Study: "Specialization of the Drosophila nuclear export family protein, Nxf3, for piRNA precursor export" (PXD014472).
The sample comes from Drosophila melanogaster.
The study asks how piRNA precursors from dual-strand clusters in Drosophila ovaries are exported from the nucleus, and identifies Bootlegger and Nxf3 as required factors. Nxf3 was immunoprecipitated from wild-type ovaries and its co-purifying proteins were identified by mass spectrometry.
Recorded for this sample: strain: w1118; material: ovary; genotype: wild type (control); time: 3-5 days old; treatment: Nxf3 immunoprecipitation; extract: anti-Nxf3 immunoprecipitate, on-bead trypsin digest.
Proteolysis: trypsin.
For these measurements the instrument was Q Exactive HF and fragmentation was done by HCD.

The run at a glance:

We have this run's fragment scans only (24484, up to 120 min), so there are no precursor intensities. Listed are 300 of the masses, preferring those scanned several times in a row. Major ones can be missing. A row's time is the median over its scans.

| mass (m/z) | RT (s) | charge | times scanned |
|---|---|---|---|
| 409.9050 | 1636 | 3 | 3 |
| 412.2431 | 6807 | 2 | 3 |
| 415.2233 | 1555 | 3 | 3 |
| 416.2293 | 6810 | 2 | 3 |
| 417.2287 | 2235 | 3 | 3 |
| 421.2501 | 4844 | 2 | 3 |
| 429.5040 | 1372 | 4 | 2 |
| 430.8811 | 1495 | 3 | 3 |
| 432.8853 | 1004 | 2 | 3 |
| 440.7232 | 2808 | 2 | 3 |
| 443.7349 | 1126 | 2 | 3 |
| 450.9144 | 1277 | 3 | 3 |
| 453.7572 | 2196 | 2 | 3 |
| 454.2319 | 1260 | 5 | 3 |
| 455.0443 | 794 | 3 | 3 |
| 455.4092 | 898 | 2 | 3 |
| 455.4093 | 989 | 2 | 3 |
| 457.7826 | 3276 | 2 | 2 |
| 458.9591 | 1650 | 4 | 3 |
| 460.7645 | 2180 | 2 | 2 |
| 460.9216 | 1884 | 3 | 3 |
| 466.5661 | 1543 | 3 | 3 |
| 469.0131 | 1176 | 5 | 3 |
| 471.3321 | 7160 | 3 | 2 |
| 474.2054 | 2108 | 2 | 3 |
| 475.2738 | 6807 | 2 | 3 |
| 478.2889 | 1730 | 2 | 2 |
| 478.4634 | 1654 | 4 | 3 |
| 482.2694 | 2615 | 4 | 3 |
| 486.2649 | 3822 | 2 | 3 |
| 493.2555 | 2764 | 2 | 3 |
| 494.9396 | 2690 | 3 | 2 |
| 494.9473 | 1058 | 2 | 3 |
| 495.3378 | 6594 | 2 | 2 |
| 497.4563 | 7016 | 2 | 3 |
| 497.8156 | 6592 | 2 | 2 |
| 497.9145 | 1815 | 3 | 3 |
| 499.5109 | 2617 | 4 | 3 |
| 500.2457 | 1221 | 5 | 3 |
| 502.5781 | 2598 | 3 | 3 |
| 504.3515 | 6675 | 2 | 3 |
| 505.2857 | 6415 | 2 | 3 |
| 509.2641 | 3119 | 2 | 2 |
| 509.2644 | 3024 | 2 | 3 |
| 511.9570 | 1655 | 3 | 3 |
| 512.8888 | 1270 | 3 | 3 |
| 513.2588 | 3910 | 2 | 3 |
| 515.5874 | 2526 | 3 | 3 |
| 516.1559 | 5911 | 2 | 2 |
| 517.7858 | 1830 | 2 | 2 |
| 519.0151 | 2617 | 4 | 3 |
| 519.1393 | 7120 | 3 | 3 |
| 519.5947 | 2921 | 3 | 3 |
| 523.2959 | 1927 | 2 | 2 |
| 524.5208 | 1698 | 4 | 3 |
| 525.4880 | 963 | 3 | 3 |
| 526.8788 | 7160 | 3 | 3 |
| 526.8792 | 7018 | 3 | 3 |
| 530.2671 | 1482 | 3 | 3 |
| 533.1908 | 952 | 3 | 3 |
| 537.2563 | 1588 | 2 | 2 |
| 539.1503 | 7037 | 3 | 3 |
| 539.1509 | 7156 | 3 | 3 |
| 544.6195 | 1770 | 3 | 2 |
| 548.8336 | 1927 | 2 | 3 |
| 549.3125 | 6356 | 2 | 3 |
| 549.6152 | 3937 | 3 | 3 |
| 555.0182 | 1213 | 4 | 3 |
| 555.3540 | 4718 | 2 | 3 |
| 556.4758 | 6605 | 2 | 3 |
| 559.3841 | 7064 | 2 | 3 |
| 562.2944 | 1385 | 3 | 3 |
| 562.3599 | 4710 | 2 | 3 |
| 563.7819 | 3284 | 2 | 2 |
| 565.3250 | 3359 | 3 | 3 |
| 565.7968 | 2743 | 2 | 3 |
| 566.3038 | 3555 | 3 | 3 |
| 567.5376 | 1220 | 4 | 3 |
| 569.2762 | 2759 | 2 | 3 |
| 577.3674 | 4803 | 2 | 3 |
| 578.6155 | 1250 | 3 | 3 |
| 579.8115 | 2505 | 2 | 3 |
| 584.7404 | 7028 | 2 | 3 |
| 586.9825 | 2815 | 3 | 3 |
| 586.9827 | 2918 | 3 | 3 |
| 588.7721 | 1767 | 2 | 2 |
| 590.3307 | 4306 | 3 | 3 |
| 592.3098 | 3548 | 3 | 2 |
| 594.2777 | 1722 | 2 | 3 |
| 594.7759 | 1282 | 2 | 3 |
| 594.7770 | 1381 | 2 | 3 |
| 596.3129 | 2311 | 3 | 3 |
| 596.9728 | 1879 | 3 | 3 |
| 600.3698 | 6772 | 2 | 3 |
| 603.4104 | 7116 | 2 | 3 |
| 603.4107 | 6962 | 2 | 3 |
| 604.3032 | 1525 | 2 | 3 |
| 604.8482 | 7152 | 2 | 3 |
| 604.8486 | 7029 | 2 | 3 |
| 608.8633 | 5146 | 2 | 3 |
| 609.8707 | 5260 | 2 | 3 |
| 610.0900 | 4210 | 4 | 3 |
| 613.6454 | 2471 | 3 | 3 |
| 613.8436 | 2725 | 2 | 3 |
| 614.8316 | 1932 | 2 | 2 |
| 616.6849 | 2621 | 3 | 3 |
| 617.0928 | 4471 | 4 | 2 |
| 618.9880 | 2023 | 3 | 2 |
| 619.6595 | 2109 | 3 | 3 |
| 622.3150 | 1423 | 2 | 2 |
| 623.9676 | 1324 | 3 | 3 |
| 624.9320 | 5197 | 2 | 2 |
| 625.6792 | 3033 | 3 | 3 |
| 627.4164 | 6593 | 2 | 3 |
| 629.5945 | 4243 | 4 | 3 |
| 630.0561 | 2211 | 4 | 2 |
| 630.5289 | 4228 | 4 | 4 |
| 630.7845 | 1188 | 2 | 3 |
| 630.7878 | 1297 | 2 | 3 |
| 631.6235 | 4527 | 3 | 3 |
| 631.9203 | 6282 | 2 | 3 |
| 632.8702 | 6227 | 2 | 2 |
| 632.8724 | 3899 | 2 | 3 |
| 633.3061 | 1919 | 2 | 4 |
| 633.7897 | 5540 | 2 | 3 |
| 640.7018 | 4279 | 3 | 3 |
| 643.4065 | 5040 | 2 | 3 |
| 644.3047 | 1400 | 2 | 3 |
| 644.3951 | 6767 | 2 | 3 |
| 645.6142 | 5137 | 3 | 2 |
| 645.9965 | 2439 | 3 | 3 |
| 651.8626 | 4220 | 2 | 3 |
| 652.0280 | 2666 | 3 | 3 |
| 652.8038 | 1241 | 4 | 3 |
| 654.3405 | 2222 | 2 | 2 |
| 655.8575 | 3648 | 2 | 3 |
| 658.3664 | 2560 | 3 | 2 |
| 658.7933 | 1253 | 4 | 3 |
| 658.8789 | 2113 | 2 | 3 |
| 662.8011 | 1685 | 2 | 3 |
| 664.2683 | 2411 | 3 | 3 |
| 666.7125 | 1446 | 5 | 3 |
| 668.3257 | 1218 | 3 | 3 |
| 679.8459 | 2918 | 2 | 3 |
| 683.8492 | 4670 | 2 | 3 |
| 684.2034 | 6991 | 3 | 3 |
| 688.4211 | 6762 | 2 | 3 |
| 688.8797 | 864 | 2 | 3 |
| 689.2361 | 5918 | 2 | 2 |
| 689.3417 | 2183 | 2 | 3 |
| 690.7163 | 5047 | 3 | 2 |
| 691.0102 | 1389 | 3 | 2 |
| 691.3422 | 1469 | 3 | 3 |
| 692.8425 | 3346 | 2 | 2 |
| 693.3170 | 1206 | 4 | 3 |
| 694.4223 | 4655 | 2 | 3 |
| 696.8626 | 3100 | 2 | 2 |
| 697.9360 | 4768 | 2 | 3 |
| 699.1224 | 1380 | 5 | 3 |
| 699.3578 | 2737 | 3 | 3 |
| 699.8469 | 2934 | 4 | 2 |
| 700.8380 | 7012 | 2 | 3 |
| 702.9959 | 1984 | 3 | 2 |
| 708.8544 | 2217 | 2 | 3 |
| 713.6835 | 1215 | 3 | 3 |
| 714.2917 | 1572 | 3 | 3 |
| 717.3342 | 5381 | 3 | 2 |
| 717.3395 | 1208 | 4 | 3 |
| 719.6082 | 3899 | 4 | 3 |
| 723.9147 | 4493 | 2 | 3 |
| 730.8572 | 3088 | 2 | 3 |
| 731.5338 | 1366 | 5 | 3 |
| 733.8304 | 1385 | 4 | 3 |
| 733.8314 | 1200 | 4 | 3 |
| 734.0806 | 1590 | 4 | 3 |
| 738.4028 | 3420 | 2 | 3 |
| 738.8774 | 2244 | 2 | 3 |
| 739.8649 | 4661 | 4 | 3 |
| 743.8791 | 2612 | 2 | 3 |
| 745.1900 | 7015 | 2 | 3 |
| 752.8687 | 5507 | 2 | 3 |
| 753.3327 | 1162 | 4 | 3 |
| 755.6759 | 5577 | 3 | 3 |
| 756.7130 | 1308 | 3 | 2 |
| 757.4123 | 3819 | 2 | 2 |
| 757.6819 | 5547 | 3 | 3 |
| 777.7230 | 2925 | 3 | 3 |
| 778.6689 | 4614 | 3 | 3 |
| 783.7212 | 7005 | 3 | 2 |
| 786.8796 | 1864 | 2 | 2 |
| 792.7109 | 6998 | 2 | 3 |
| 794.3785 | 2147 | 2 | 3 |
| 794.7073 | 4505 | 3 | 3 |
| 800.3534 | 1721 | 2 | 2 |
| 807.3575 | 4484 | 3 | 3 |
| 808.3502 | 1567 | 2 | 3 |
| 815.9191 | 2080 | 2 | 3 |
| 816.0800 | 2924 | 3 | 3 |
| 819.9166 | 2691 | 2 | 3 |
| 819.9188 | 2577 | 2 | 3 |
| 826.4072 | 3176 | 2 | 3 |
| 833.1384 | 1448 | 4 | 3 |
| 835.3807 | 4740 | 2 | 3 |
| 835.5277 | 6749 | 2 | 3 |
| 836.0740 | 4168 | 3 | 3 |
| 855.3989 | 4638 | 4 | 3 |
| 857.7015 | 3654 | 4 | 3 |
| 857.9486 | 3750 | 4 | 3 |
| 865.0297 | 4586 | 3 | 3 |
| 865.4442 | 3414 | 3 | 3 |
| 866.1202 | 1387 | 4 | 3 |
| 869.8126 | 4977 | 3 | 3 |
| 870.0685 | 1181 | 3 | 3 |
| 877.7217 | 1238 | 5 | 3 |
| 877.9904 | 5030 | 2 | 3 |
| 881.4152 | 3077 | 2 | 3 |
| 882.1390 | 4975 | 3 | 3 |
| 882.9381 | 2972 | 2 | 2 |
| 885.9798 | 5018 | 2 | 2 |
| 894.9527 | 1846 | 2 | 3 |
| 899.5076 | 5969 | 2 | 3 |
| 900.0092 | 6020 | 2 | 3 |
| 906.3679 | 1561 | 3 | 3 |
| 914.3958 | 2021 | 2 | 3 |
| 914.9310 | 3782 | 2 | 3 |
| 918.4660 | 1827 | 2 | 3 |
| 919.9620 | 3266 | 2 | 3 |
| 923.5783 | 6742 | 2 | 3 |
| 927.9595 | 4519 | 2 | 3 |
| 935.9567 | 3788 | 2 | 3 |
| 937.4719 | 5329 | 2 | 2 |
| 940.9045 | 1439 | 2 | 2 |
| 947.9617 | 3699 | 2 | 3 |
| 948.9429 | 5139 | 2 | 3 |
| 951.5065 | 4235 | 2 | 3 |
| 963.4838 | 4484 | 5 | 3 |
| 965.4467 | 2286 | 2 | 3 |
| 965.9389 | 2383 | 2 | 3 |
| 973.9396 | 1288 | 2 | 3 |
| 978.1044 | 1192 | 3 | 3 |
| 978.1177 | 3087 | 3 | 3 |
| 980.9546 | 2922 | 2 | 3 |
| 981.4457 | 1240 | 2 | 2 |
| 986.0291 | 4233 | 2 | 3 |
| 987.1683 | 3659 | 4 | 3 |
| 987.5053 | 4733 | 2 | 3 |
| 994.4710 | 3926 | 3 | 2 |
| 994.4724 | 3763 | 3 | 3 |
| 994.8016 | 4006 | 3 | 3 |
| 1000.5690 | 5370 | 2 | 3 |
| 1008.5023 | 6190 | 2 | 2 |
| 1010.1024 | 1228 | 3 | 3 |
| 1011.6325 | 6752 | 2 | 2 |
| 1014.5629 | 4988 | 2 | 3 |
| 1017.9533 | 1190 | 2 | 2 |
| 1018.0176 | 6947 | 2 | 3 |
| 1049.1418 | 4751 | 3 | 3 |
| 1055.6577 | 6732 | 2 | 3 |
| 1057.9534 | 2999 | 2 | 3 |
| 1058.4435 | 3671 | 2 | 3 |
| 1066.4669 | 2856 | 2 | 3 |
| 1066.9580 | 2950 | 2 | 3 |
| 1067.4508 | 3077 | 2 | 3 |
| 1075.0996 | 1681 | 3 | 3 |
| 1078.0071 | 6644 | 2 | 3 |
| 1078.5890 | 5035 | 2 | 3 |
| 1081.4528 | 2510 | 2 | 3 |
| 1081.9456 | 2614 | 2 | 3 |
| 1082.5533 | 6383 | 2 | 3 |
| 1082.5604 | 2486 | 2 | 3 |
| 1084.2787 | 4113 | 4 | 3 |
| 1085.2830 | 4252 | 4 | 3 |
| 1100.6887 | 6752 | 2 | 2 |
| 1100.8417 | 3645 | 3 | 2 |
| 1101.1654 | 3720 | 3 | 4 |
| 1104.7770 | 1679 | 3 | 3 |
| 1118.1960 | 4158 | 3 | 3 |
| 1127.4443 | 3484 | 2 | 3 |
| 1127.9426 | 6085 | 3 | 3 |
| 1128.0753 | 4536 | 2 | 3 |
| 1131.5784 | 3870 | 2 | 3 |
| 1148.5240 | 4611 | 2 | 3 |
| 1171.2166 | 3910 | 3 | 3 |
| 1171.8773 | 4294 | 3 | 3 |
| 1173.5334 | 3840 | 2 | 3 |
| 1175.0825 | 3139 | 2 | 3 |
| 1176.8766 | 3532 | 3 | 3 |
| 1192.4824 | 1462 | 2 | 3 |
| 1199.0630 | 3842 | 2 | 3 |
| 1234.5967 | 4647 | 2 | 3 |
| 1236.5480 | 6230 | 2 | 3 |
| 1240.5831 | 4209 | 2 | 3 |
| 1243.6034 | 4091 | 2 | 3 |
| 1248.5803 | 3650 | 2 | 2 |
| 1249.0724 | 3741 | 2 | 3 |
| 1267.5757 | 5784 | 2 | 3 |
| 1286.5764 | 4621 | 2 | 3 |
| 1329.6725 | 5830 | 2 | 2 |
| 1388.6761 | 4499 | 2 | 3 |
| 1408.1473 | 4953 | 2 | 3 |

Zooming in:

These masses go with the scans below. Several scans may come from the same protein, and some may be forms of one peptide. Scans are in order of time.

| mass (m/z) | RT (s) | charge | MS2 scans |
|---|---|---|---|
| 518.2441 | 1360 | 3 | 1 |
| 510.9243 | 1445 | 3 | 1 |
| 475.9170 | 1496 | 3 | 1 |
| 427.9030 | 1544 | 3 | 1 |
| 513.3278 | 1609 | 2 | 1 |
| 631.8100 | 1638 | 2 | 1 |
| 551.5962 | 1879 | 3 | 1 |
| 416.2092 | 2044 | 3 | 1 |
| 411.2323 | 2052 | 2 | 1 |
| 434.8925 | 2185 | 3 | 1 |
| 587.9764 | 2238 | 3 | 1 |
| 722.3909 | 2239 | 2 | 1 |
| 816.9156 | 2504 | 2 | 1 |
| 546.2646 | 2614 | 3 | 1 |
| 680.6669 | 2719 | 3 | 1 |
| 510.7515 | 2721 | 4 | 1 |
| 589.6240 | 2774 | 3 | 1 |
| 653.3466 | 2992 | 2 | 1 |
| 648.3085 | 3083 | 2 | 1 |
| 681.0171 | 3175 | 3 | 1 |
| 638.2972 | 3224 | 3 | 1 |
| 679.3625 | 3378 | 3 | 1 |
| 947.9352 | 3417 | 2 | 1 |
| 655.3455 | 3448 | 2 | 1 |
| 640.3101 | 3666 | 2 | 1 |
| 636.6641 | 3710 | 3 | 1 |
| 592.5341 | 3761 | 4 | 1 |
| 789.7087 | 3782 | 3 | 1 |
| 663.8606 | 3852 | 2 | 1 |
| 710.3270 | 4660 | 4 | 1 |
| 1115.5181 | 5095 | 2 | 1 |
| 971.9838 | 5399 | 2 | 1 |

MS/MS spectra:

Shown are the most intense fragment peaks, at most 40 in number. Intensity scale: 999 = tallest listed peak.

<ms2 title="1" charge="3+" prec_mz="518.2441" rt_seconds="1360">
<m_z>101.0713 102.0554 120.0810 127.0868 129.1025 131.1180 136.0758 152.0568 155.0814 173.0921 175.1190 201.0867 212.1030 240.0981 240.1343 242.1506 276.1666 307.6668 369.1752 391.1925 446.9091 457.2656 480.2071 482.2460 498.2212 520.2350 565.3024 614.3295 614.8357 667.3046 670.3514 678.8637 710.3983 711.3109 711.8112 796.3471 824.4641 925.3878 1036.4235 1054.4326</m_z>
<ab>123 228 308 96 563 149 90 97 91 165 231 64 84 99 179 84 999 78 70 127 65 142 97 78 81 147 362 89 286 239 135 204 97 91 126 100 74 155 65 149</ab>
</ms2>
Fragment assignments:
101.0713 immonium Q
102.0554 immonium E
120.0810 immonium F
175.1190 y1
242.1506 b2
276.1666 y2
391.1925 y3
520.2350 y4
667.3046 y5
711.3109 y11-H2O++
711.8112 y11-NH3++
796.3471 y6
925.3878 y7
1036.4235 y8-H2O
1054.4326 y8
Putative peptide: IQEKEEEFEN(deam)TR, high, 99%
Source protein: Myosin heavy chain, muscle (Mhc, P05661)

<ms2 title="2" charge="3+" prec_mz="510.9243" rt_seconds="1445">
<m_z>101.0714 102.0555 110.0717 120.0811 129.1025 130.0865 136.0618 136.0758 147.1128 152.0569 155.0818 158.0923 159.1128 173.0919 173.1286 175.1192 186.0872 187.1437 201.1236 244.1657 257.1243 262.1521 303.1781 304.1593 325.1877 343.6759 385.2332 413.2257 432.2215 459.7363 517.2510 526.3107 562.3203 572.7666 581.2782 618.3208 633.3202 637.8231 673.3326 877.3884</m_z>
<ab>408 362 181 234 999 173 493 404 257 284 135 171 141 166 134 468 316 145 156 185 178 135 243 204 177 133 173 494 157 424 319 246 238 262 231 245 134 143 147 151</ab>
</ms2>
Fragment assignments: no assignments
Putative peptide: unknown

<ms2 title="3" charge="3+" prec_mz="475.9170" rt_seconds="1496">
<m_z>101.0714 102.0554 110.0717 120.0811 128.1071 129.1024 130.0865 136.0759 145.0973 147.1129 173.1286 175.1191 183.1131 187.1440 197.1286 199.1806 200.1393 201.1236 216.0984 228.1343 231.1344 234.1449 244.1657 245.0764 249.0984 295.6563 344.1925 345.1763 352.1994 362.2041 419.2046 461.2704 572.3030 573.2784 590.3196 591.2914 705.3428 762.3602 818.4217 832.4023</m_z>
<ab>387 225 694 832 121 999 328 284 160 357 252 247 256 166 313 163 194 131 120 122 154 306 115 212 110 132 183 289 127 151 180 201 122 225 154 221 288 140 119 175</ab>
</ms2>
Fragment assignments:
101.0714 a1
102.0554 immonium E
110.0717 immonium H
129.1024 y1-H2O
130.0865 y1-NH3
147.1129 y1
200.1393 int. VQ-CO
216.0984 int. QS
228.1343 int. VQ
234.1449 y2
245.0764 int. N(deam)E
295.6563 y5++
344.1925 y3-H2O
345.1763 y3-NH3
352.1994 b3-H2O
362.2041 y3
461.2704 y4
572.3030 y5-H2O
573.2784 y5-NH3
590.3196 y5
591.2914 b5-NH3
705.3428 y6
818.4217 y7
Putative peptide: QLQHTLN(deam)EVQSK, high, 99%
Source protein: Myosin heavy chain, muscle (Mhc, P05661)

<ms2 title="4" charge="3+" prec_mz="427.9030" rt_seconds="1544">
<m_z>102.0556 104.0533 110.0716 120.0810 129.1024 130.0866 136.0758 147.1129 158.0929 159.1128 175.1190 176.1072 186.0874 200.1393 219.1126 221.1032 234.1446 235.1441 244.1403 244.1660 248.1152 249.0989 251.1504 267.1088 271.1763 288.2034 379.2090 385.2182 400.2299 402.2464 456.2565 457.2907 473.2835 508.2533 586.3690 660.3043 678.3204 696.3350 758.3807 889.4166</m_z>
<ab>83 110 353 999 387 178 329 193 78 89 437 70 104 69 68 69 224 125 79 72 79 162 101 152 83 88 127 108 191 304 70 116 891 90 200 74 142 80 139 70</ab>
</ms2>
Fragment assignments:
102.0556 immonium E
110.0716 immonium H
158.0929 y1-NH3
175.1190 y1
186.0874 int. AN
249.0989 int. HE-H2O
267.1088 int. HE
271.1763 y2-NH3
288.2034 y2
379.2090 b3
385.2182 y3-NH3
402.2464 y3
456.2565 y4-NH3
473.2835 y4
508.2533 b4
586.3690 y5
678.3204 b6-H2O
696.3350 b6
Putative peptide: IQHESTLANLR, high, 99%
Source protein: Myosin heavy chain, muscle (Mhc, P05661)

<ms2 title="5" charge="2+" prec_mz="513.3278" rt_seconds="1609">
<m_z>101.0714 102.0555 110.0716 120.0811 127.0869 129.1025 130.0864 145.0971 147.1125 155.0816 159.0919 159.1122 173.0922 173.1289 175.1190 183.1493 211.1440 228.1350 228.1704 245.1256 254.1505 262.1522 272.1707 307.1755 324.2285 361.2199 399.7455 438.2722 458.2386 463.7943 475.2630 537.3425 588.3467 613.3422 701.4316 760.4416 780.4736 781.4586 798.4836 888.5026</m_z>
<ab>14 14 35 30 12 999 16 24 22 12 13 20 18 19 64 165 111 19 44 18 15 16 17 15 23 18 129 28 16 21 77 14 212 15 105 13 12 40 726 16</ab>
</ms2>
Fragment assignments:
175.1190 y1
211.1440 b2-NH3
228.1350 int. LN
228.1704 b2
245.1256 y2-NH3
262.1522 y2
324.2285 int. PLL
361.2199 y3
399.7455 y7++
438.2722 int. PLLN
458.2386 y4-NH3
463.7943 y8++
475.2630 y4
537.3425 int. PLLNV
588.3467 y5
701.4316 y6
780.4736 y7-H2O
781.4586 y7-NH3
798.4836 y7
Putative peptide: VKPLLNVSR, high, 99%
Source protein: Myosin heavy chain, muscle (Mhc, P05661)

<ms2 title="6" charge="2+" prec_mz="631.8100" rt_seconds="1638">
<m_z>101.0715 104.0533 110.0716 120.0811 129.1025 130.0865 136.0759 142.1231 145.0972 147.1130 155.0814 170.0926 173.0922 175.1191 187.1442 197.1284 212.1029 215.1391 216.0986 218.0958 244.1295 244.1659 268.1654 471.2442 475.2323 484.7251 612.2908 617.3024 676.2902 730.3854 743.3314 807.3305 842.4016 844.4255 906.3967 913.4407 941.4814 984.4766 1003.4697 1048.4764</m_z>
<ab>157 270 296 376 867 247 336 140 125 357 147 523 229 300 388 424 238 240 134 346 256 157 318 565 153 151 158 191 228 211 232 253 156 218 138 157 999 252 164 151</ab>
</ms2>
Fragment assignments:
104.0533 immonium M
110.0716 immonium H
129.1025 y1-H2O
130.0865 y1-NH3
147.1130 y1
187.1442 a2
197.1284 b2-H2O
215.1391 b2
244.1295 int. TAA
268.1654 b3-H2O
475.2323 y5-CH4SO
612.2908 y6-CH4SO
676.2902 y6
743.3314 y7-CH4SO
807.3305 y7
842.4016 y8-CH4SO
906.3967 y8
913.4407 y9-CH4SO
984.4766 y10-CH4SO
1048.4764 y10
Putative peptide: ITAAVMHM(ox)GGMK, medium, 75%; or ITAAVMHMGGM(ox)K, very low, 15%
These differ only in where the modification sits.
Source protein: Myosin heavy chain, muscle (Mhc, P05661)

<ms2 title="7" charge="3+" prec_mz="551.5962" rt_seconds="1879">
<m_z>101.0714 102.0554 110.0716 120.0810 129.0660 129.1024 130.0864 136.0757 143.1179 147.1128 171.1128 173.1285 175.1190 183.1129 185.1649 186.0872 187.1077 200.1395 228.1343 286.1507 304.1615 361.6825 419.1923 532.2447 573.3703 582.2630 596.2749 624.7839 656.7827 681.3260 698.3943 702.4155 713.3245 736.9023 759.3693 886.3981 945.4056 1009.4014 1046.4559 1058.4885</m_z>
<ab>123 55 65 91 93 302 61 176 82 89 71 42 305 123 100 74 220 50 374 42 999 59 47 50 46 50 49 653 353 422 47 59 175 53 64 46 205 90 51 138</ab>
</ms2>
Fragment assignments:
101.0714 a2
102.0554 immonium E
120.0810 immonium F
129.0660 b2
143.1179 int. LG-CO
171.1128 int. LG
175.1190 y1
186.0872 int. GQ
200.1395 a3
228.1343 b3
286.1507 y2-H2O
304.1615 y2
361.6825 y5++
419.1923 y3
624.7839 y10-CH4SO++
656.7827 y10++
681.3260 y11-CH4SO++
713.3245 y11++
Putative peptide: AGVLGQM(ox)EEFRDER, high, 99%
Source protein: Myosin heavy chain, muscle (Mhc, P05661)

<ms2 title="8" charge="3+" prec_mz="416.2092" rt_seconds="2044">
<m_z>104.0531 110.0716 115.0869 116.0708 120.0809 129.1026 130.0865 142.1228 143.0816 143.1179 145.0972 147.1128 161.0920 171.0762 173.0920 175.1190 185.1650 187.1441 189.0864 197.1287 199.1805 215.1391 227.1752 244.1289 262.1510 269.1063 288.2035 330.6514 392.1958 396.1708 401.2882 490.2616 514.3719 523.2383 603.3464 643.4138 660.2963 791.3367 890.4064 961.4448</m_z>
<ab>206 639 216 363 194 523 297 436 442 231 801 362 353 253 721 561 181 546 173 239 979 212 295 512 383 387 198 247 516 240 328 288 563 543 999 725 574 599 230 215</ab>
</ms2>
Fragment assignments:
104.0531 immonium M
110.0716 immonium H
129.1026 y1-H2O
130.0865 y1-NH3
147.1128 y1
187.1441 a2
197.1287 b2-H2O
215.1391 b2
244.1289 int. TAA
330.6514 y6++
392.1958 y4
396.1708 y7++
523.2383 y5
660.2963 y6
791.3367 y7
890.4064 y8
961.4448 y9
Putative peptide: ITAAVMHMGGMK, high, 99%
Source protein: Myosin heavy chain, muscle (Mhc, P05661)

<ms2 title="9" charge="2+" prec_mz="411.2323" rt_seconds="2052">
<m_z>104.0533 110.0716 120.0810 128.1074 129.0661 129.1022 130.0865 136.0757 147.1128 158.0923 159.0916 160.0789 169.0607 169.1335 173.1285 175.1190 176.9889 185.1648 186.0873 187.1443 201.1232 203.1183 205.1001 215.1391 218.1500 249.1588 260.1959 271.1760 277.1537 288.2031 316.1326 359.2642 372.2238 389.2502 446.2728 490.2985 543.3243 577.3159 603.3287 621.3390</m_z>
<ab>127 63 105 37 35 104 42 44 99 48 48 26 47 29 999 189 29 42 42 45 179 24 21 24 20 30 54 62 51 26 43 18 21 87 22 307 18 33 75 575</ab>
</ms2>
Fragment assignments:
104.0533 immonium M
158.0923 y1-NH3
173.1285 a2
175.1190 y1
187.1443 int. TL-CO
201.1232 b2
215.1391 int. TL
271.1760 y2-NH3
288.2031 y2
372.2238 y3-NH3
389.2502 y3
490.2985 y4
603.3287 y5-H2O
621.3390 y5
Putative peptide: SLMTTLR, high, 99%
Source protein: Myosin heavy chain, muscle (Mhc, P05661)

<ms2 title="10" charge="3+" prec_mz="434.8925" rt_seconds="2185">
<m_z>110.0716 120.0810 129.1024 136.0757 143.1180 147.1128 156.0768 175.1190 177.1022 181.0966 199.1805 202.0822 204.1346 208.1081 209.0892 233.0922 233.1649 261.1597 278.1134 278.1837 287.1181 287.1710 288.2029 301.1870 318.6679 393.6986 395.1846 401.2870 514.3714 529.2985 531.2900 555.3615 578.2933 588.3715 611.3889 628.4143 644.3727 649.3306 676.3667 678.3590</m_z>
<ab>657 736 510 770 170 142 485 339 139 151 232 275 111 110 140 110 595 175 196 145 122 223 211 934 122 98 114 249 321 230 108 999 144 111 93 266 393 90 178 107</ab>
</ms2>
Fragment assignments:
110.0716 immonium H
156.0768 y1
208.1081 b2-H2O
209.0892 b2-NH3
287.1181 y2
318.6679 y5++
393.6986 b8-H2O++
578.2933 b6-H2O
649.3306 b7-H2O
Putative peptide: QPGVVDAHLVMH, medium, 70%; or other, very low, 30%
Source protein: Myosin heavy chain, muscle (Mhc, P05661), if the peptide is right

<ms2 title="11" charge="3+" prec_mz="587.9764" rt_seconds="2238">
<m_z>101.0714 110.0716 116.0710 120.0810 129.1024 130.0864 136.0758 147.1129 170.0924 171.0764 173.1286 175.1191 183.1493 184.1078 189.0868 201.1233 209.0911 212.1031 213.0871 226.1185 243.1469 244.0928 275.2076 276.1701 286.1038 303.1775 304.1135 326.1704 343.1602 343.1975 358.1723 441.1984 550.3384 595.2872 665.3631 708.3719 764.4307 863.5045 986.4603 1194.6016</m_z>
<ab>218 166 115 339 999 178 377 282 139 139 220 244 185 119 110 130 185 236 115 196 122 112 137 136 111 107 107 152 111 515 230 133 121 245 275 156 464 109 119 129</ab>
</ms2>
Fragment assignments:
101.0714 immonium Q
120.0810 immonium F
129.1024 y1-H2O
130.0864 y1-NH3
147.1129 y1
171.0764 b3-NH3++
226.1185 b2-NH3
243.1469 b2
275.2076 y2
326.1704 int. DPL
343.1602 int. VDQ
358.1723 b3
441.1984 int. DPLN(deam)
550.3384 y4
665.3631 y5
764.4307 y6
863.5045 y7
1194.6016 y10
Putative peptide: NKDPLN(deam)DTVVDQFKK, medium, 80%; or NKDPLNDTVVDQFKK picked at isotope +1, very low, 15%
A deamidated peptide is hard to tell from a heavier isotope of the unmodified one.
Source protein: Myosin heavy chain, muscle (Mhc, P05661)

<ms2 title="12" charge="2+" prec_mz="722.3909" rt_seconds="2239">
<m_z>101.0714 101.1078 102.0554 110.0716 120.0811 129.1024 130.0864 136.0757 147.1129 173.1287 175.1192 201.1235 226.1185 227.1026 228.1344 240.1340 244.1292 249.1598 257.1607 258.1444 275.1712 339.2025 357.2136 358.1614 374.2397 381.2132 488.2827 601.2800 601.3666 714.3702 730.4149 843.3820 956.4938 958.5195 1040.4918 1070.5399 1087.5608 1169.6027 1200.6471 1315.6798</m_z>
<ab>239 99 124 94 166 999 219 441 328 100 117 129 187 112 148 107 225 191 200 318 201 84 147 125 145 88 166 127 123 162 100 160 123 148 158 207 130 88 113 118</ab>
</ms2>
Fragment assignments:
101.0714 immonium Q
101.1078 a1
102.0554 immonium E
129.1024 y1-H2O
130.0864 y1-NH3
147.1129 y1
226.1185 b2-H2O
227.1026 b2-NH3
228.1344 int. LN
244.1292 b2
257.1607 y2-H2O
258.1444 y2-NH3
275.1712 y2
339.2025 b3-H2O
357.2136 b3
358.1614 int. DIE
374.2397 y3
488.2827 y4
601.2800 b5
601.3666 y5
714.3702 b6
730.4149 y6
956.4938 b8
958.5195 y8
1070.5399 b9
1087.5608 y9
1169.6027 b10
1200.6471 y10
1315.6798 y11
Putative peptide: KDIEDLELNVQK, high, 99%
Source protein: Myosin heavy chain, muscle (Mhc, P05661)

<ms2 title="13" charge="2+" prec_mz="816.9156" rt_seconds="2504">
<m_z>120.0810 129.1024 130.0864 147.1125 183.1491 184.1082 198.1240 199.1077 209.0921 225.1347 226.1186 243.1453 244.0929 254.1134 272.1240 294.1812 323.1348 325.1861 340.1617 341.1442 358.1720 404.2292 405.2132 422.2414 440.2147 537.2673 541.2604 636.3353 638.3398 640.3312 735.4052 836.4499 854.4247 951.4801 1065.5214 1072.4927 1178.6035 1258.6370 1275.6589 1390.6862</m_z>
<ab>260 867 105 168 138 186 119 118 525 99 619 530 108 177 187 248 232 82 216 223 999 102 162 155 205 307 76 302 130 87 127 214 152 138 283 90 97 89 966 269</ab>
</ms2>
Fragment assignments:
120.0810 immonium F
129.1024 y1-H2O
130.0864 y1-NH3
147.1125 y1
225.1347 b2-H2O
226.1186 b2-NH3
243.1453 b2
244.0929 int. DQ
294.1812 y2
325.1861 int. PLN
340.1617 b3-H2O
341.1442 b3-NH3
358.1720 b3
404.2292 y3-H2O
405.2132 y3-NH3
422.2414 y3
440.2147 int. DPLN
537.2673 y4
541.2604 int. PLNDT
636.3353 y5
640.3312 int. PLNDTV
735.4052 y6
836.4499 y7
951.4801 y8
1065.5214 y9
1178.6035 y10
1258.6370 y11-NH3
1275.6589 y11
1390.6862 y12
Putative peptide: NKDPLNDTVVDQFK, high, 99%
Source protein: Myosin heavy chain, muscle (Mhc, P05661)

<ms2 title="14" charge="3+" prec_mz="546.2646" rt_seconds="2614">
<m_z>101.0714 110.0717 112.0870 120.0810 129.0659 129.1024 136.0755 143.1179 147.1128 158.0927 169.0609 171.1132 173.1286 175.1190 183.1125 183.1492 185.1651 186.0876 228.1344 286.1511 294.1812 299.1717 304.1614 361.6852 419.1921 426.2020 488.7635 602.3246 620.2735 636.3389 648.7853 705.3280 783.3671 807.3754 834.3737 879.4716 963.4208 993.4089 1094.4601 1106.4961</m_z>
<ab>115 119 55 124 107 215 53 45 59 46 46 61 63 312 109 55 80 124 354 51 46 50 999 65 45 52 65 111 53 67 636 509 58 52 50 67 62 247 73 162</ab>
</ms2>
Relative to scan 7, the neutral mass is about 15.99 Da lighter. Shared peaks include that scan's b2, b3, y1, y2, y3 and y5++. Shifted by that mass, divided by the ion's charge: that scan's y10++ to 648.7853, y11++ to 705.3280.
Fragment assignments:
101.0714 a2
112.0870 immonium R-NH3
120.0810 immonium F
129.0659 b2
143.1179 int. LG-CO
158.0927 y1-NH3
171.1132 int. LG
175.1190 y1
186.0876 int. GQ
228.1344 b3
286.1511 y2-H2O
299.1717 int. LGQ
304.1614 y2
361.6852 y5++
419.1921 y3
426.2020 y6++
620.2735 y9++
648.7853 y10++
705.3280 y11++
783.3671 y13++
834.3737 y6-NH3
963.4208 y7-NH3
1094.4601 y8-NH3
Putative peptide: AGVLGQMEEFRDER, high, 99%
Source protein: Myosin heavy chain, muscle (Mhc, P05661)

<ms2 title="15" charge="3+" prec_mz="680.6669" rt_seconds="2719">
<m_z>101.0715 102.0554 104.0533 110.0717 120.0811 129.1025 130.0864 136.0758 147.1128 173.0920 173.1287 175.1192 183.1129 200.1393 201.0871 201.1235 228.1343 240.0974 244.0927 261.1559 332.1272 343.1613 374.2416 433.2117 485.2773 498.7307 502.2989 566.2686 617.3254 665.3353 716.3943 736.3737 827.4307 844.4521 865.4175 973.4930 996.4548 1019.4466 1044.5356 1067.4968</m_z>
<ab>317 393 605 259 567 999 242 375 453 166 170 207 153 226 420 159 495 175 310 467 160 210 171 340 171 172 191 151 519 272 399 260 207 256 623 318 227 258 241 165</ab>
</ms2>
Fragment assignments:
101.0715 immonium Q
102.0554 immonium E
104.0533 immonium M
110.0717 immonium H
129.1025 y1-H2O
130.0864 y1-NH3
147.1128 y1
173.0920 int. AE-CO
200.1393 int. QV-CO
201.0871 int. AE
228.1343 int. QV
244.0927 int. DQ
261.1559 y2
332.1272 int. AEM
343.1613 int. QVD
374.2416 y3
433.2117 b8++
498.7307 b9++
502.2989 y4
566.2686 b5
617.3254 y5
665.3353 b6
716.3943 y6
736.3737 b7
827.4307 y7-NH3
844.4521 y7
865.4175 b8
973.4930 y8
996.4548 b9
1044.5356 y9
1067.4968 b10
Putative peptide: KHNDAVAEMAEQVDQLNK, high, 99%
Source protein: Myosin heavy chain, muscle (Mhc, P05661)

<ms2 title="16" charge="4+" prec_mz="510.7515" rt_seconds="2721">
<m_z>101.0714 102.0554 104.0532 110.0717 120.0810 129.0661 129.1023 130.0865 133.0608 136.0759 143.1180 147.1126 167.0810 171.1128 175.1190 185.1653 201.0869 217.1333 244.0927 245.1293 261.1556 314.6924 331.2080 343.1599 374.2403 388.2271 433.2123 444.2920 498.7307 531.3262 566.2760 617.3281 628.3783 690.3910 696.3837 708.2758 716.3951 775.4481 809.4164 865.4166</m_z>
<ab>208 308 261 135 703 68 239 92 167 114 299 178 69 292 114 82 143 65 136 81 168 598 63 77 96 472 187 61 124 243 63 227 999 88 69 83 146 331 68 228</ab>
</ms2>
The same neutral mass as scan 15, in a different charge state and at about the same time. The peaks in common include that scan's b8, b8++, b9++, y1, y2, y3, y5 and y6.
Fragment assignments:
101.0714 immonium Q
102.0554 immonium E
104.0532 immonium M
110.0717 immonium H
129.1023 y1-H2O
130.0865 y1-NH3
147.1126 y1
261.1556 y2
343.1599 int. QVD
374.2403 y3
433.2123 b8++
498.7307 b9++
566.2760 b5
617.3281 y5
716.3951 y6
865.4166 b8
Putative peptide: KHNDAVAEMAEQVDQLNK, fairly high, 90%
Source protein: Myosin heavy chain, muscle (Mhc, P05661)

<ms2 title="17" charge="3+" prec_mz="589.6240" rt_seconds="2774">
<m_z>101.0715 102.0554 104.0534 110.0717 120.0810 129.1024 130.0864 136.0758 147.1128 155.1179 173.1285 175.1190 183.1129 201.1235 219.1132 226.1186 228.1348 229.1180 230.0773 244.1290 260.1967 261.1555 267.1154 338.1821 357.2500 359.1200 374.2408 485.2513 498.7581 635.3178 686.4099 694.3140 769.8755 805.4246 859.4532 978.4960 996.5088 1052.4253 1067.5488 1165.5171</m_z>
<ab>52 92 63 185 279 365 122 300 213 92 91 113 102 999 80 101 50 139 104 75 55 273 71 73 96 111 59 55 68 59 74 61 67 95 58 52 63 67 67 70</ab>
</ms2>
Fragment assignments:
101.0715 immonium Q
102.0554 immonium E
110.0717 immonium H
129.1024 y1-H2O
130.0864 y1-NH3
147.1128 y1
201.1235 a2
228.1348 int. LN
229.1180 b2
230.0773 int. ND
244.1290 y2-NH3
261.1555 y2
359.1200 int. NDE
374.2408 y3
498.7581 y8++
769.8755 y13++
859.4532 y7
978.4960 y8-H2O
996.5088 y8
1067.5488 y9
Putative peptide: N(deam)LNDEIAHQDELINK, fairly high, 95%
Source protein: Myosin heavy chain, muscle (Mhc, P05661)

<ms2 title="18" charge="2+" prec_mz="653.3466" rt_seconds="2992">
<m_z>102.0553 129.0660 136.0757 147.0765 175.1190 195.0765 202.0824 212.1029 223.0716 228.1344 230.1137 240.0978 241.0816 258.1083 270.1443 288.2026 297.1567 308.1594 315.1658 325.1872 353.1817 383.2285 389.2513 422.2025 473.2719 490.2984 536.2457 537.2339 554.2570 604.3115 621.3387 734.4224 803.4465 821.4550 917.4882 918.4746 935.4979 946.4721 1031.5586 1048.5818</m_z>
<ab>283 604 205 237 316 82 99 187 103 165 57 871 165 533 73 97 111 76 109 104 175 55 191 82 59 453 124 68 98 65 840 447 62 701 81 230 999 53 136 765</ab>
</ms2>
Relative to scan 9, this peptide measures about 484.23 Da heavier. Recurring here: that scan's y1, y2, y3, y4 and y5.
Fragment assignments:
102.0553 a1
175.1190 y1
202.0824 int. NS
228.1344 int. LN
230.1137 a2
240.0978 b2-H2O
241.0816 b2-NH3
258.1083 b2
288.2026 y2
297.1567 int. LNS-H2O
315.1658 int. LNS
353.1817 b3-H2O
389.2513 y3
473.2719 y4-NH3
490.2984 y4
554.2570 b5-H2O
604.3115 y5-NH3
621.3387 y5
734.4224 y6
803.4465 y7-H2O
821.4550 y7
917.4882 y8-H2O
918.4746 y8-NH3
935.4979 y8
1031.5586 y9-NH3
1048.5818 y9
Putative peptide: EQLNSLMTTLR, high, 99%
Source protein: Myosin heavy chain, muscle (Mhc, P05661)

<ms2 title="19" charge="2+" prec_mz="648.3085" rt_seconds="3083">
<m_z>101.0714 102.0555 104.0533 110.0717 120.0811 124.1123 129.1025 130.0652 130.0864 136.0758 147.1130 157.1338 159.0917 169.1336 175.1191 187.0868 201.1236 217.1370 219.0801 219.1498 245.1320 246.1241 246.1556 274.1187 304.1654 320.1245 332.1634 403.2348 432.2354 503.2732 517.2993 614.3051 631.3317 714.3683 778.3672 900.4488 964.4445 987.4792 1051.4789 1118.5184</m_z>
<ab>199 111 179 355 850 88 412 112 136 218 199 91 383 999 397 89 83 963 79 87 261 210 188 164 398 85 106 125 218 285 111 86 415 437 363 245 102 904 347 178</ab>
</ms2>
Fragment assignments:
101.0714 immonium Q
104.0533 immonium M
159.0917 immonium W
175.1191 y1
217.1370 a2
219.0801 int. MS
245.1320 b2
246.1241 int. SW-CO
246.1556 y2
274.1187 int. SW
304.1654 a3
332.1634 b3
432.2354 y3
503.2732 y4
614.3051 y5-NH3
631.3317 y5
714.3683 y6-CH4SO
778.3672 y6
900.4488 y7-CH4SO
964.4445 y7
987.4792 y8-CH4SO
1051.4789 y8
1118.5184 y9-CH4SO
Putative peptide: IMSWM(ox)QAWAR, high, 99%
Source protein: Myosin heavy chain, muscle (Mhc, P05661)

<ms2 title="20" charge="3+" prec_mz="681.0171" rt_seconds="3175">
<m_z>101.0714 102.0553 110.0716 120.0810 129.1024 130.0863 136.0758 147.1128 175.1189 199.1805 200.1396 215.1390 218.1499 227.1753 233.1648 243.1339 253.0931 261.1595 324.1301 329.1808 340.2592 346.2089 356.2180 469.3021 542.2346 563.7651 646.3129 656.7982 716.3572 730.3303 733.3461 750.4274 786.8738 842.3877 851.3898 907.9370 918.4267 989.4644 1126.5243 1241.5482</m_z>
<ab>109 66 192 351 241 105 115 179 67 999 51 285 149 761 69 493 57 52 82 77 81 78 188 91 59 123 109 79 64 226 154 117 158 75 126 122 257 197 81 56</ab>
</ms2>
Fragment assignments:
101.0714 immonium Q
102.0553 immonium E
110.0716 immonium H
120.0810 immonium F
129.1024 y1-H2O
130.0863 y1-NH3
147.1128 y1
199.1805 a2
200.1396 y2-H2O
215.1390 int. IE-CO
218.1499 y2
227.1753 b2
233.1648 int. IF-CO
243.1339 int. IE
253.0931 int. DH
261.1595 int. IF
324.1301 int. ADH
329.1808 y3-NH3
340.2592 b3
346.2089 y3
356.2180 int. LIE
469.3021 b4
563.7651 y12++
646.3129 y7
656.7982 y14++
730.3303 y15++
733.3461 y8
786.8738 y16++
842.3877 y17-H2O++
851.3898 y17++
907.9370 y18++
918.4267 y10
989.4644 y11
1126.5243 y12
1241.5482 y13
Putative peptide: LLIEIFADHAGQSGGGEQAK, high, 99%
Source protein: Myosin heavy chain, muscle (Mhc, P05661)

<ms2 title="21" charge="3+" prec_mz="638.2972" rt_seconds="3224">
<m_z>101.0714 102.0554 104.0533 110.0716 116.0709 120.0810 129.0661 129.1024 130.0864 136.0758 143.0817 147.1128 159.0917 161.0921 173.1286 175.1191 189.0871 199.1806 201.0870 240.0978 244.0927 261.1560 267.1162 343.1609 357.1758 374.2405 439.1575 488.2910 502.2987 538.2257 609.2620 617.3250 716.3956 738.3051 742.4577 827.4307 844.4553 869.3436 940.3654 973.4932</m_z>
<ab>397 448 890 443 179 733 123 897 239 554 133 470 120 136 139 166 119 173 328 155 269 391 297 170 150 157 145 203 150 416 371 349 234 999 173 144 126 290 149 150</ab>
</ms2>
Relative to scan 16, the neutral mass is about 127.11 Da lighter. The peaks in common include scan 16's y1, y2, y3, y5 and y6. Shifted by that mass: that scan's b5 to 439.1575 (b4 here), b8 to 738.3051 (b7 here).
Fragment assignments:
101.0714 immonium Q
102.0554 immonium E
104.0533 immonium M
110.0716 immonium H
129.1024 y1-H2O
130.0864 y1-NH3
147.1128 y1
201.0870 int. AE
244.0927 int. DQ
261.1560 y2
343.1609 int. QVD
357.1758 int. EQV
374.2405 y3
439.1575 b4
502.2987 y4
538.2257 b5
609.2620 b6
617.3250 y5
716.3956 y6
738.3051 b7
827.4307 y7-NH3
844.4553 y7
869.3436 b8
973.4932 y8
Putative peptide: HN(deam)DAVAEMAEQVDQLNK, fairly high, 95%
Source protein: Myosin heavy chain, muscle (Mhc, P05661)

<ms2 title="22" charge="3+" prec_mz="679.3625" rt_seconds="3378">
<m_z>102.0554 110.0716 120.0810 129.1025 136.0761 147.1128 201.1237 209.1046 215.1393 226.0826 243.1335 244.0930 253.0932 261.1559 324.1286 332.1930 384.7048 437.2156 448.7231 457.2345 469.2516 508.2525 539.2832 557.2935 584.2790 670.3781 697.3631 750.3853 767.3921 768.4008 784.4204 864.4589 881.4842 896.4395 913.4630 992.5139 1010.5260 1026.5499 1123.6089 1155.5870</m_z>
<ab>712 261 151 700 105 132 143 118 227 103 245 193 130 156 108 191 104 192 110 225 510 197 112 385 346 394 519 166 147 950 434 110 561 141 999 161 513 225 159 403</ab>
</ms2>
Fragment assignments:
102.0554 immonium E
110.0716 immonium H
129.1025 y1-H2O
147.1128 y1
209.1046 int. HA
215.1393 int. LE-CO
226.0826 int. NE-H2O
243.1335 int. LE
244.0930 int. NE
253.0932 int. DH
261.1559 y2
324.1286 int. DHA
332.1930 y3
384.7048 y7++
437.2156 int. ALDH
448.7231 b8-NH3++
457.2345 b8++
469.2516 y4
539.2832 b5-H2O
557.2935 b5
584.2790 y5
670.3781 b6
697.3631 y6
750.3853 y7-H2O
767.3921 b7-NH3
768.4008 y7
784.4204 b7
864.4589 y8-NH3
881.4842 y8
896.4395 b8-NH3
913.4630 b8
992.5139 y9-H2O
1010.5260 y9
1026.5499 b9
1123.6089 y10
1155.5870 b10
Putative peptide: KLEADINELEIALDHANK, high, 99%
Source protein: Myosin heavy chain, muscle (Mhc, P05661)

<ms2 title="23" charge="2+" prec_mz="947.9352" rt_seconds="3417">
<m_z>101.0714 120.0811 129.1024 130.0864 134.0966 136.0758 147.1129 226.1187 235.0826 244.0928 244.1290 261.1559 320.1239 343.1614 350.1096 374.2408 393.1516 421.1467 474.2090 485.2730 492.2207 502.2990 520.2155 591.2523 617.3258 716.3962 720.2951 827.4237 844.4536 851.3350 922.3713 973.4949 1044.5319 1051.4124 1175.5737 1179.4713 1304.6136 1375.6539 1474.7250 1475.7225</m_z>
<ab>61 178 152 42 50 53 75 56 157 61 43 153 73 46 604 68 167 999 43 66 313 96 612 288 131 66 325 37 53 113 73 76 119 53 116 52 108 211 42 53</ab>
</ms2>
Relative to scan 21, the neutral mass is about 18.01 Da lighter. Shared peaks include that scan's y1, y2, y3, y4, y5, y6, y7 and y8. Moved by the same mass: scan 21's b4 to 421.1467, b5 to 520.2155, b6 to 591.2523, b7 to 720.2951, b8 to 851.3350.
Fragment assignments:
101.0714 immonium Q
129.1024 y1-H2O
130.0864 y1-NH3
147.1129 y1
235.0826 b2
244.0928 int. DQ
244.1290 y2-NH3
261.1559 y2
343.1614 int. QVD
350.1096 b3
374.2408 y3
393.1516 a4
421.1467 b4
485.2730 y4-NH3
492.2207 a5
502.2990 y4
520.2155 b5
591.2523 b6
617.3258 y5
716.3962 y6
720.2951 b7
827.4237 y7-NH3
844.4536 y7
851.3350 b8
922.3713 b9
973.4949 y8
1044.5319 y9
1051.4124 b10
1175.5737 y10
1179.4713 b11
1304.6136 y11
1375.6539 y12
1474.7250 y13
1475.7225 y13 isotope
Putative peptide: HN(-nh3)DAVAEMAEQVDQLNK, medium, 75%; or other, very low, 25%
Source protein: Myosin heavy chain, muscle (Mhc, P05661), if the peptide is right

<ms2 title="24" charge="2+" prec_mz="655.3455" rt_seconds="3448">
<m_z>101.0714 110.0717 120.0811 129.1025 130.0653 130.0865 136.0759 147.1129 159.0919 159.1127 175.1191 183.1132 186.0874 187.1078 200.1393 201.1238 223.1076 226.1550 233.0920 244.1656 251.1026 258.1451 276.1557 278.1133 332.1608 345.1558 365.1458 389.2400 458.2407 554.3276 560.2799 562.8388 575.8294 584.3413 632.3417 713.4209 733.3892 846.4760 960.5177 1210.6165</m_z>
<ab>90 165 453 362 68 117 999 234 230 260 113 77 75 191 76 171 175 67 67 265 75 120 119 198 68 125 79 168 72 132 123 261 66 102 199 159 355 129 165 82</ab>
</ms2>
Fragment assignments:
129.1025 y1-H2O
130.0865 y1-NH3
136.0759 immonium Y
147.1129 y1
159.0919 immonium W
159.1127 a2
187.1078 b2
223.1076 int. SY-CO
233.0920 int. SY-H2O
251.1026 int. SY
258.1451 y2-H2O
276.1557 y2
278.1133 int. YN
332.1608 b3-H2O
345.1558 int. TGW
365.1458 int. SYN
389.2400 y3
458.2407 int. ITGW
632.3417 y5
733.3892 y6
846.4760 y7
960.5177 y8
1210.6165 y10
Putative peptide: VSYNITGWLEK, high, 99%
Source protein: Myosin heavy chain, muscle (Mhc, P05661)

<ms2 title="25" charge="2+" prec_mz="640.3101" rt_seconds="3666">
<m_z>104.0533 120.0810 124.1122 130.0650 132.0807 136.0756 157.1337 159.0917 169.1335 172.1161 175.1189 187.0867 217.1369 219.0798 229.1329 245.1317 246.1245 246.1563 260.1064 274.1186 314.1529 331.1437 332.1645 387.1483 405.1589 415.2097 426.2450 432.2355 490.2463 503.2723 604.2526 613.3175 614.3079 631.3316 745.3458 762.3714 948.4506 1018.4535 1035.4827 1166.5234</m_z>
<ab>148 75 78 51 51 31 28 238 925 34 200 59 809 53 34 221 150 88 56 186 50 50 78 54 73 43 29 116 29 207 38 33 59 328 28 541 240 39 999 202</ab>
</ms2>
Against scan 19, this peptide measures about 16.00 Da lighter. The peaks in common include scan 19's b2, b3, y1, y2, y3, y4 and y5. Moved by the same mass: scan 19's y6 to 762.3714, y7 to 948.4506, y8 to 1035.4827.
Fragment assignments:
104.0533 immonium M
159.0917 immonium W
175.1189 y1
217.1369 a2
219.0798 int. MS
245.1317 b2
246.1245 int. SW-CO
246.1563 y2
260.1064 int. MQ
274.1186 int. SW
314.1529 b3-H2O
331.1437 int. MQA
332.1645 b3
387.1483 int. MSW-H2O
405.1589 int. MSW
415.2097 y3-NH3
432.2355 y3
503.2723 y4
614.3079 y5-NH3
631.3316 y5
745.3458 y6-NH3
762.3714 y6
948.4506 y7
1018.4535 y8-NH3
1035.4827 y8
1166.5234 y9
Putative peptide: IMSWMQAWAR, high, 99%
Source protein: Myosin heavy chain, muscle (Mhc, P05661)

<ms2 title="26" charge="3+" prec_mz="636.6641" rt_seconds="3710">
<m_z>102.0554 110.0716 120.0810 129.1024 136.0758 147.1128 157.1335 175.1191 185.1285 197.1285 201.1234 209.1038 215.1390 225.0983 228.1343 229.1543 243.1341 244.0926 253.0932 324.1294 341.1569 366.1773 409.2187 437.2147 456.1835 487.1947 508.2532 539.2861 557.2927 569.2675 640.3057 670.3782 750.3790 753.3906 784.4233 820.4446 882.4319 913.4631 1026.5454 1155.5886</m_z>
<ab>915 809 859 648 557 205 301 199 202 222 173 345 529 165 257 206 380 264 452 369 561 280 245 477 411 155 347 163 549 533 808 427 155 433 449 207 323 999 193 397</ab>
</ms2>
Against scan 22, the neutral mass is about 128.10 Da lighter. Recurring here: that scan's b5, b6, b7, b8, b9 and b10. Shifted by that mass: that scan's y4 to 341.1569 (y3 here), y5 to 456.1835 (y4 here), y6 to 569.2675 (y5 here), y7 to 640.3057 (y6 here), y8 to 753.3906 (y7 here).
Fragment assignments:
102.0554 immonium E
110.0716 immonium H
157.1335 int. IA-CO
185.1285 int. IA
209.1038 int. HA
215.1390 int. LE-CO
225.0983 int. DH-CO
228.1343 int. IN
243.1341 int. LE
244.0926 int. NE
253.0932 int. DH
324.1294 y3-NH3
341.1569 y3
366.1773 int. LDH
437.2147 int. ALDH
456.1835 y4
539.2861 b5-H2O
557.2927 b5
569.2675 y5
640.3057 y6
670.3782 b6
753.3906 y7
784.4233 b7
882.4319 y8
913.4631 b8
1026.5454 b9
1155.5886 b10
Putative peptide: KLEADINELEIALDHAN, high, 99%
Source protein: Myosin heavy chain, muscle (Mhc, P05661)

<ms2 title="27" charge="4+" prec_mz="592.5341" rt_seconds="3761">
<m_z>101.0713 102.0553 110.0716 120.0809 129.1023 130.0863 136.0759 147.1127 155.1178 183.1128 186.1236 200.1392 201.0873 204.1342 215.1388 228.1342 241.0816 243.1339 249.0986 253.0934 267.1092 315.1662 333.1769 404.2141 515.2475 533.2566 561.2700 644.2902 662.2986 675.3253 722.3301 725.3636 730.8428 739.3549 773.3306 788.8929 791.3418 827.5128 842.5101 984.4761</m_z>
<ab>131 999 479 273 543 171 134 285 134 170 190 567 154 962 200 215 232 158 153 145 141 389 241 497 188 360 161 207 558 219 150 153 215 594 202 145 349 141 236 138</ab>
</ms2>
Fragment assignments:
101.0713 immonium Q
102.0553 immonium E
110.0716 immonium H
129.1023 y1-H2O
130.0863 y1-NH3
147.1127 y1
186.1236 y2-H2O
200.1392 a2
201.0873 int. EA
204.1342 y2
215.1388 int. LE-CO
228.1342 b2
243.1339 int. LE
249.0986 int. EH-H2O
253.0934 int. HD
267.1092 int. EH
315.1662 y3-H2O
333.1769 y3
404.2141 y4
515.2475 y5-H2O
533.2566 y5
644.2902 y6-H2O
662.2986 y6
675.3253 b11++
730.8428 b12-NH3++
739.3549 b12++
773.3306 y7-H2O
788.8929 b13++
791.3418 y7
Putative peptide: NLEHDLDNLREQVEEEAEGK, high, 99%
Source protein: Myosin heavy chain, muscle (Mhc, P05661)

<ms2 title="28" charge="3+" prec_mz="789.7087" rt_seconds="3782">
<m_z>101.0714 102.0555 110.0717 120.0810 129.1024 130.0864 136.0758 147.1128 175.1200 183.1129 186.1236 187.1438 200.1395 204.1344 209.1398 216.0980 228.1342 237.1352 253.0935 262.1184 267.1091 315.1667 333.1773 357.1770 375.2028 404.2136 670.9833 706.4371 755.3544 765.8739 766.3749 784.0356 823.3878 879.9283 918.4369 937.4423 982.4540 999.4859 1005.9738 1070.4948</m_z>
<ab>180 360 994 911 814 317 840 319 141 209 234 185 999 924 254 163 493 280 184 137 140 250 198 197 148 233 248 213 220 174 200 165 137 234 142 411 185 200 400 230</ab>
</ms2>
Same neutral mass as scan 27, in a different charge state and at about the same time. Shared peaks include that scan's b2, y1, y2, y3 and y4.
Fragment assignments:
101.0714 immonium Q
102.0555 immonium E
110.0717 immonium H
129.1024 y1-H2O
130.0864 y1-NH3
147.1128 y1
186.1236 y2-H2O
200.1395 a2
204.1344 y2
228.1342 b2
253.0935 int. HD
267.1091 int. EH
315.1667 y3-H2O
333.1773 y3
357.1770 b3
404.2136 y4
670.9833 y17+++
765.8739 y13++
766.3749 y13++ isotope
784.0356 parent-NH3+++
823.3878 y14++
879.9283 y15++
937.4423 y16++
982.4540 b16++
1005.9738 y17++
1070.4948 y18++
Putative peptide: NLEHDLDNLREQVEEEAEGK, high, 99%
Source protein: Myosin heavy chain, muscle (Mhc, P05661)

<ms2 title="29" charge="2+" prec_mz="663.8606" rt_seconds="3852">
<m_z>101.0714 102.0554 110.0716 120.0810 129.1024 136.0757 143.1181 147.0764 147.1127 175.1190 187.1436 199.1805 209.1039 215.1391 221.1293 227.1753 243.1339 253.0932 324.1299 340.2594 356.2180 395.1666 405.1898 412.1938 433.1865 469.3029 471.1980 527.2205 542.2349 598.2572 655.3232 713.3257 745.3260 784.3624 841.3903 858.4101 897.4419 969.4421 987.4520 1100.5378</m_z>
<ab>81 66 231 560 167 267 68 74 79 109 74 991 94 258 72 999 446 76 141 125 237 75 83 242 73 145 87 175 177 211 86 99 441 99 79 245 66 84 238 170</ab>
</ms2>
Compared with scan 20, the neutral mass is about 714.32 Da lighter. Recurring here: scan 20's b2, b3 and b4. Moved by the same mass: that scan's y12 to 412.1938 (y4 here), y13 to 527.2205 (y5 here).
Fragment assignments:
101.0714 immonium Q
102.0554 immonium E
110.0716 immonium H
120.0810 immonium F
147.0764 y1
199.1805 a2
209.1039 int. HA
215.1391 int. IE-CO
227.1753 b2
243.1339 int. IE
253.0932 int. DH
324.1299 int. ADH
340.2594 b3
356.2180 int. LIE
395.1666 y4-NH3
412.1938 y4
469.3029 b4
471.1980 int. FADH
527.2205 y5
598.2572 y6
745.3260 y7
841.3903 y8-NH3
858.4101 y8
969.4421 y9-H2O
987.4520 y9
1100.5378 y10
Putative peptide: LLIEIFADHAGQ, high, 99%
Source protein: Myosin heavy chain, muscle (Mhc, P05661)

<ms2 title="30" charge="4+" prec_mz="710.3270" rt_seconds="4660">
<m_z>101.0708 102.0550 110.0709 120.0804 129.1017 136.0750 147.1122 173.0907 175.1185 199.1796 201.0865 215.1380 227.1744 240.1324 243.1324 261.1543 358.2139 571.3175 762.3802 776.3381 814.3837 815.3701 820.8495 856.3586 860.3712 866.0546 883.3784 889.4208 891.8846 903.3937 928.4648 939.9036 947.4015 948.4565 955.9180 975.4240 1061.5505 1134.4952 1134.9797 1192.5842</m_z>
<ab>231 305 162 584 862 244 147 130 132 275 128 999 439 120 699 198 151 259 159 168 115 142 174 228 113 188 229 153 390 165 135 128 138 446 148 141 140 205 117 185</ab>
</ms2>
Fragment assignments:
101.0708 immonium Q
102.0550 immonium E
129.1017 y1-H2O
147.1122 y1
173.0907 int. EA-CO
201.0865 int. EA
215.1380 a2
243.1324 b2
261.1543 y2
571.3175 b5
776.3381 y6
815.3701 b7
820.8495 y14++
856.3586 y15++
866.0546 y23+++
883.3784 y16-NH3++
889.4208 y7
891.8846 y16++
928.4648 b8
939.9036 b17++
947.4015 y17-NH3++
955.9180 y17++
975.4240 b18++
1134.4952 y20++
Putative peptide: LEAEKDELQAALEEAEAALEQEENK plus a calcium ion in place of two protons (+37.947 Da), site not determined, fairly high, 90%
Source protein: Myosin heavy chain, muscle (Mhc, P05661)

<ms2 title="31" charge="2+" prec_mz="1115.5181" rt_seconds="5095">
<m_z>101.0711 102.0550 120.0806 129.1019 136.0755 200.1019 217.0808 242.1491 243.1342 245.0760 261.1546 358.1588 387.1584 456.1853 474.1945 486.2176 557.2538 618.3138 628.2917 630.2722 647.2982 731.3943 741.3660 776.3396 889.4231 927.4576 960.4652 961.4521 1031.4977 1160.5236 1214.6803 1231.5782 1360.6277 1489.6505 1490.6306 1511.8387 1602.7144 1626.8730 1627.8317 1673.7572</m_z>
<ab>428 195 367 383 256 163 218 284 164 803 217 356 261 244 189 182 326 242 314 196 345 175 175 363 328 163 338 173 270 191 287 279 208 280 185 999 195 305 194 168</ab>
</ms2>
Relative to scan 30, the neutral mass is about 608.26 Da lighter. Shared peaks include that scan's y2, y6 and y7.
Fragment assignments:
101.0711 immonium Q
102.0550 immonium E
129.1019 y1-H2O
200.1019 int. QA
217.0808 a2
242.1491 int. LQ
243.1342 int. EL
245.0760 b2
261.1546 y2
358.1588 b3
486.2176 b4
557.2538 b5
628.2917 b6
630.2722 y5-NH3
647.2982 y5
776.3396 y6
889.4231 y7
960.4652 y8
1031.4977 y9
1231.5782 y11
1360.6277 y12
1489.6505 y13
Putative peptide: DELQAALEEAEAALEQEENK, high, 99%
Source protein: Myosin heavy chain, muscle (Mhc, P05661)

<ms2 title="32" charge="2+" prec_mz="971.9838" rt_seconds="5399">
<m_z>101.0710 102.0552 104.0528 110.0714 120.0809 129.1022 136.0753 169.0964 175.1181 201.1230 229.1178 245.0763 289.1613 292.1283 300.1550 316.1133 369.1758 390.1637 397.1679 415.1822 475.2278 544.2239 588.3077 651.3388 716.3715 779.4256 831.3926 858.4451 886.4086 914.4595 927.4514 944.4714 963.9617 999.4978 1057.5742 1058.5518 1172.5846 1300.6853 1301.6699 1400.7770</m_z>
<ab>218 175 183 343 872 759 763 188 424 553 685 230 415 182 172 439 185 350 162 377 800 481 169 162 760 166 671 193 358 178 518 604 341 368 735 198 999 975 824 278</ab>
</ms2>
Fragment assignments:
101.0710 immonium Q
102.0552 immonium E
175.1181 y1
201.1230 a2
229.1178 b2
245.0763 int. DE
289.1613 y3
300.1550 b3
316.1133 int. ADE
397.1679 b4-H2O
415.1822 b4
475.2278 y5
544.2239 b5
588.3077 y6
716.3715 y7
831.3926 y8
886.4086 b8
927.4514 y9-NH3
944.4714 y9
999.4978 b9
1057.5742 y10
1172.5846 y11
1300.6853 y12
Putative peptide: N(deam)LADEVKDLLDQIGEGGR, fairly high, 90%
Source protein: Myosin heavy chain, muscle (Mhc, P05661)

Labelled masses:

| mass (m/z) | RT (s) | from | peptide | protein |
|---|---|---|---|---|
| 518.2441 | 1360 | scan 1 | IQEKEEEFEN(deam)TR | Mhc |
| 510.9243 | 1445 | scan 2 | not assigned | - |
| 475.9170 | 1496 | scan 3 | QLQHTLN(deam)EVQSK | Mhc |
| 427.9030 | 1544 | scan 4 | IQHESTLANLR | Mhc |
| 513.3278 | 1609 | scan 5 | VKPLLNVSR | Mhc |
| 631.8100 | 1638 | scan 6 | ITAAVMHM(ox)GGMK (site uncertain) | Mhc |
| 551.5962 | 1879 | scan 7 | AGVLGQM(ox)EEFRDER | Mhc |
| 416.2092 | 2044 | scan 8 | ITAAVMHMGGMK | Mhc |
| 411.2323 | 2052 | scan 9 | SLMTTLR | Mhc |
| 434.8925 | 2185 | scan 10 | QPGVVDAHLVMH (uncertain) | Mhc, if the peptide is right |
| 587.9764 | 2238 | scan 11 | NKDPLN(deam)DTVVDQFKK (uncertain) | Mhc |
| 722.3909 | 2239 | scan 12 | KDIEDLELNVQK | Mhc |
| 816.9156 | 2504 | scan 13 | NKDPLNDTVVDQFK | Mhc |
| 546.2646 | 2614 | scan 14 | AGVLGQMEEFRDER | Mhc |
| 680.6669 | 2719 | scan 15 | KHNDAVAEMAEQVDQLNK | Mhc |
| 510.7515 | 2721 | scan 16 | KHNDAVAEMAEQVDQLNK | Mhc |
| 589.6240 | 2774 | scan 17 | N(deam)LNDEIAHQDELINK | Mhc |
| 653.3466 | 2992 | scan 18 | EQLNSLMTTLR | Mhc |
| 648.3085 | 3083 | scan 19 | IMSWM(ox)QAWAR | Mhc |
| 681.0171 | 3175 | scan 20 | LLIEIFADHAGQSGGGEQAK | Mhc |
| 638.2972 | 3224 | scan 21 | HN(deam)DAVAEMAEQVDQLNK | Mhc |
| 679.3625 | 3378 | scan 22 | KLEADINELEIALDHANK | Mhc |
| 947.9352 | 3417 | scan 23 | HN(-nh3)DAVAEMAEQVDQLNK (uncertain) | Mhc, if the peptide is right |
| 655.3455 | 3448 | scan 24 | VSYNITGWLEK | Mhc |
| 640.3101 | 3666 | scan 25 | IMSWMQAWAR | Mhc |
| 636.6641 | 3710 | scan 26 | KLEADINELEIALDHAN | Mhc |
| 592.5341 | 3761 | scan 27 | NLEHDLDNLREQVEEEAEGK | Mhc |
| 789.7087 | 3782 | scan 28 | NLEHDLDNLREQVEEEAEGK | Mhc |
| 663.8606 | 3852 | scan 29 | LLIEIFADHAGQ | Mhc |
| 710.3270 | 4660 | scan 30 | LEAEKDELQAALEEAEAALEQEENK plus a calcium ion in place of two protons (+37.947 Da), site not determined | Mhc |
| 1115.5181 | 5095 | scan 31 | DELQAALEEAEAALEQEENK | Mhc |
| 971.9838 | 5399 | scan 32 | N(deam)LADEVKDLLDQIGEGGR | Mhc |

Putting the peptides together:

- Scans 1, 3, 4, 5, 6, 7, 8, 9, 11, 12, 13, 14, 15, 16, 17, 18, 19, 20, 21, 22, 24, 25, 26, 27, 28, 29, 30, 31 and 32: 24 peptides of Myosin heavy chain, muscle (Mhc, P05661). These scans cover residues 351-362, 586-611, 616-635, 654-664, 766-779, 783-792, 835-843, 951-962, 976-990, 1182-1192, 1194-1211, 1250-1261, 1334-1353, 1503-1520, 1532-1556, 1575-1586 and 1616-1633 of its 1962 residues. Scans 10 and 23 may belong here too.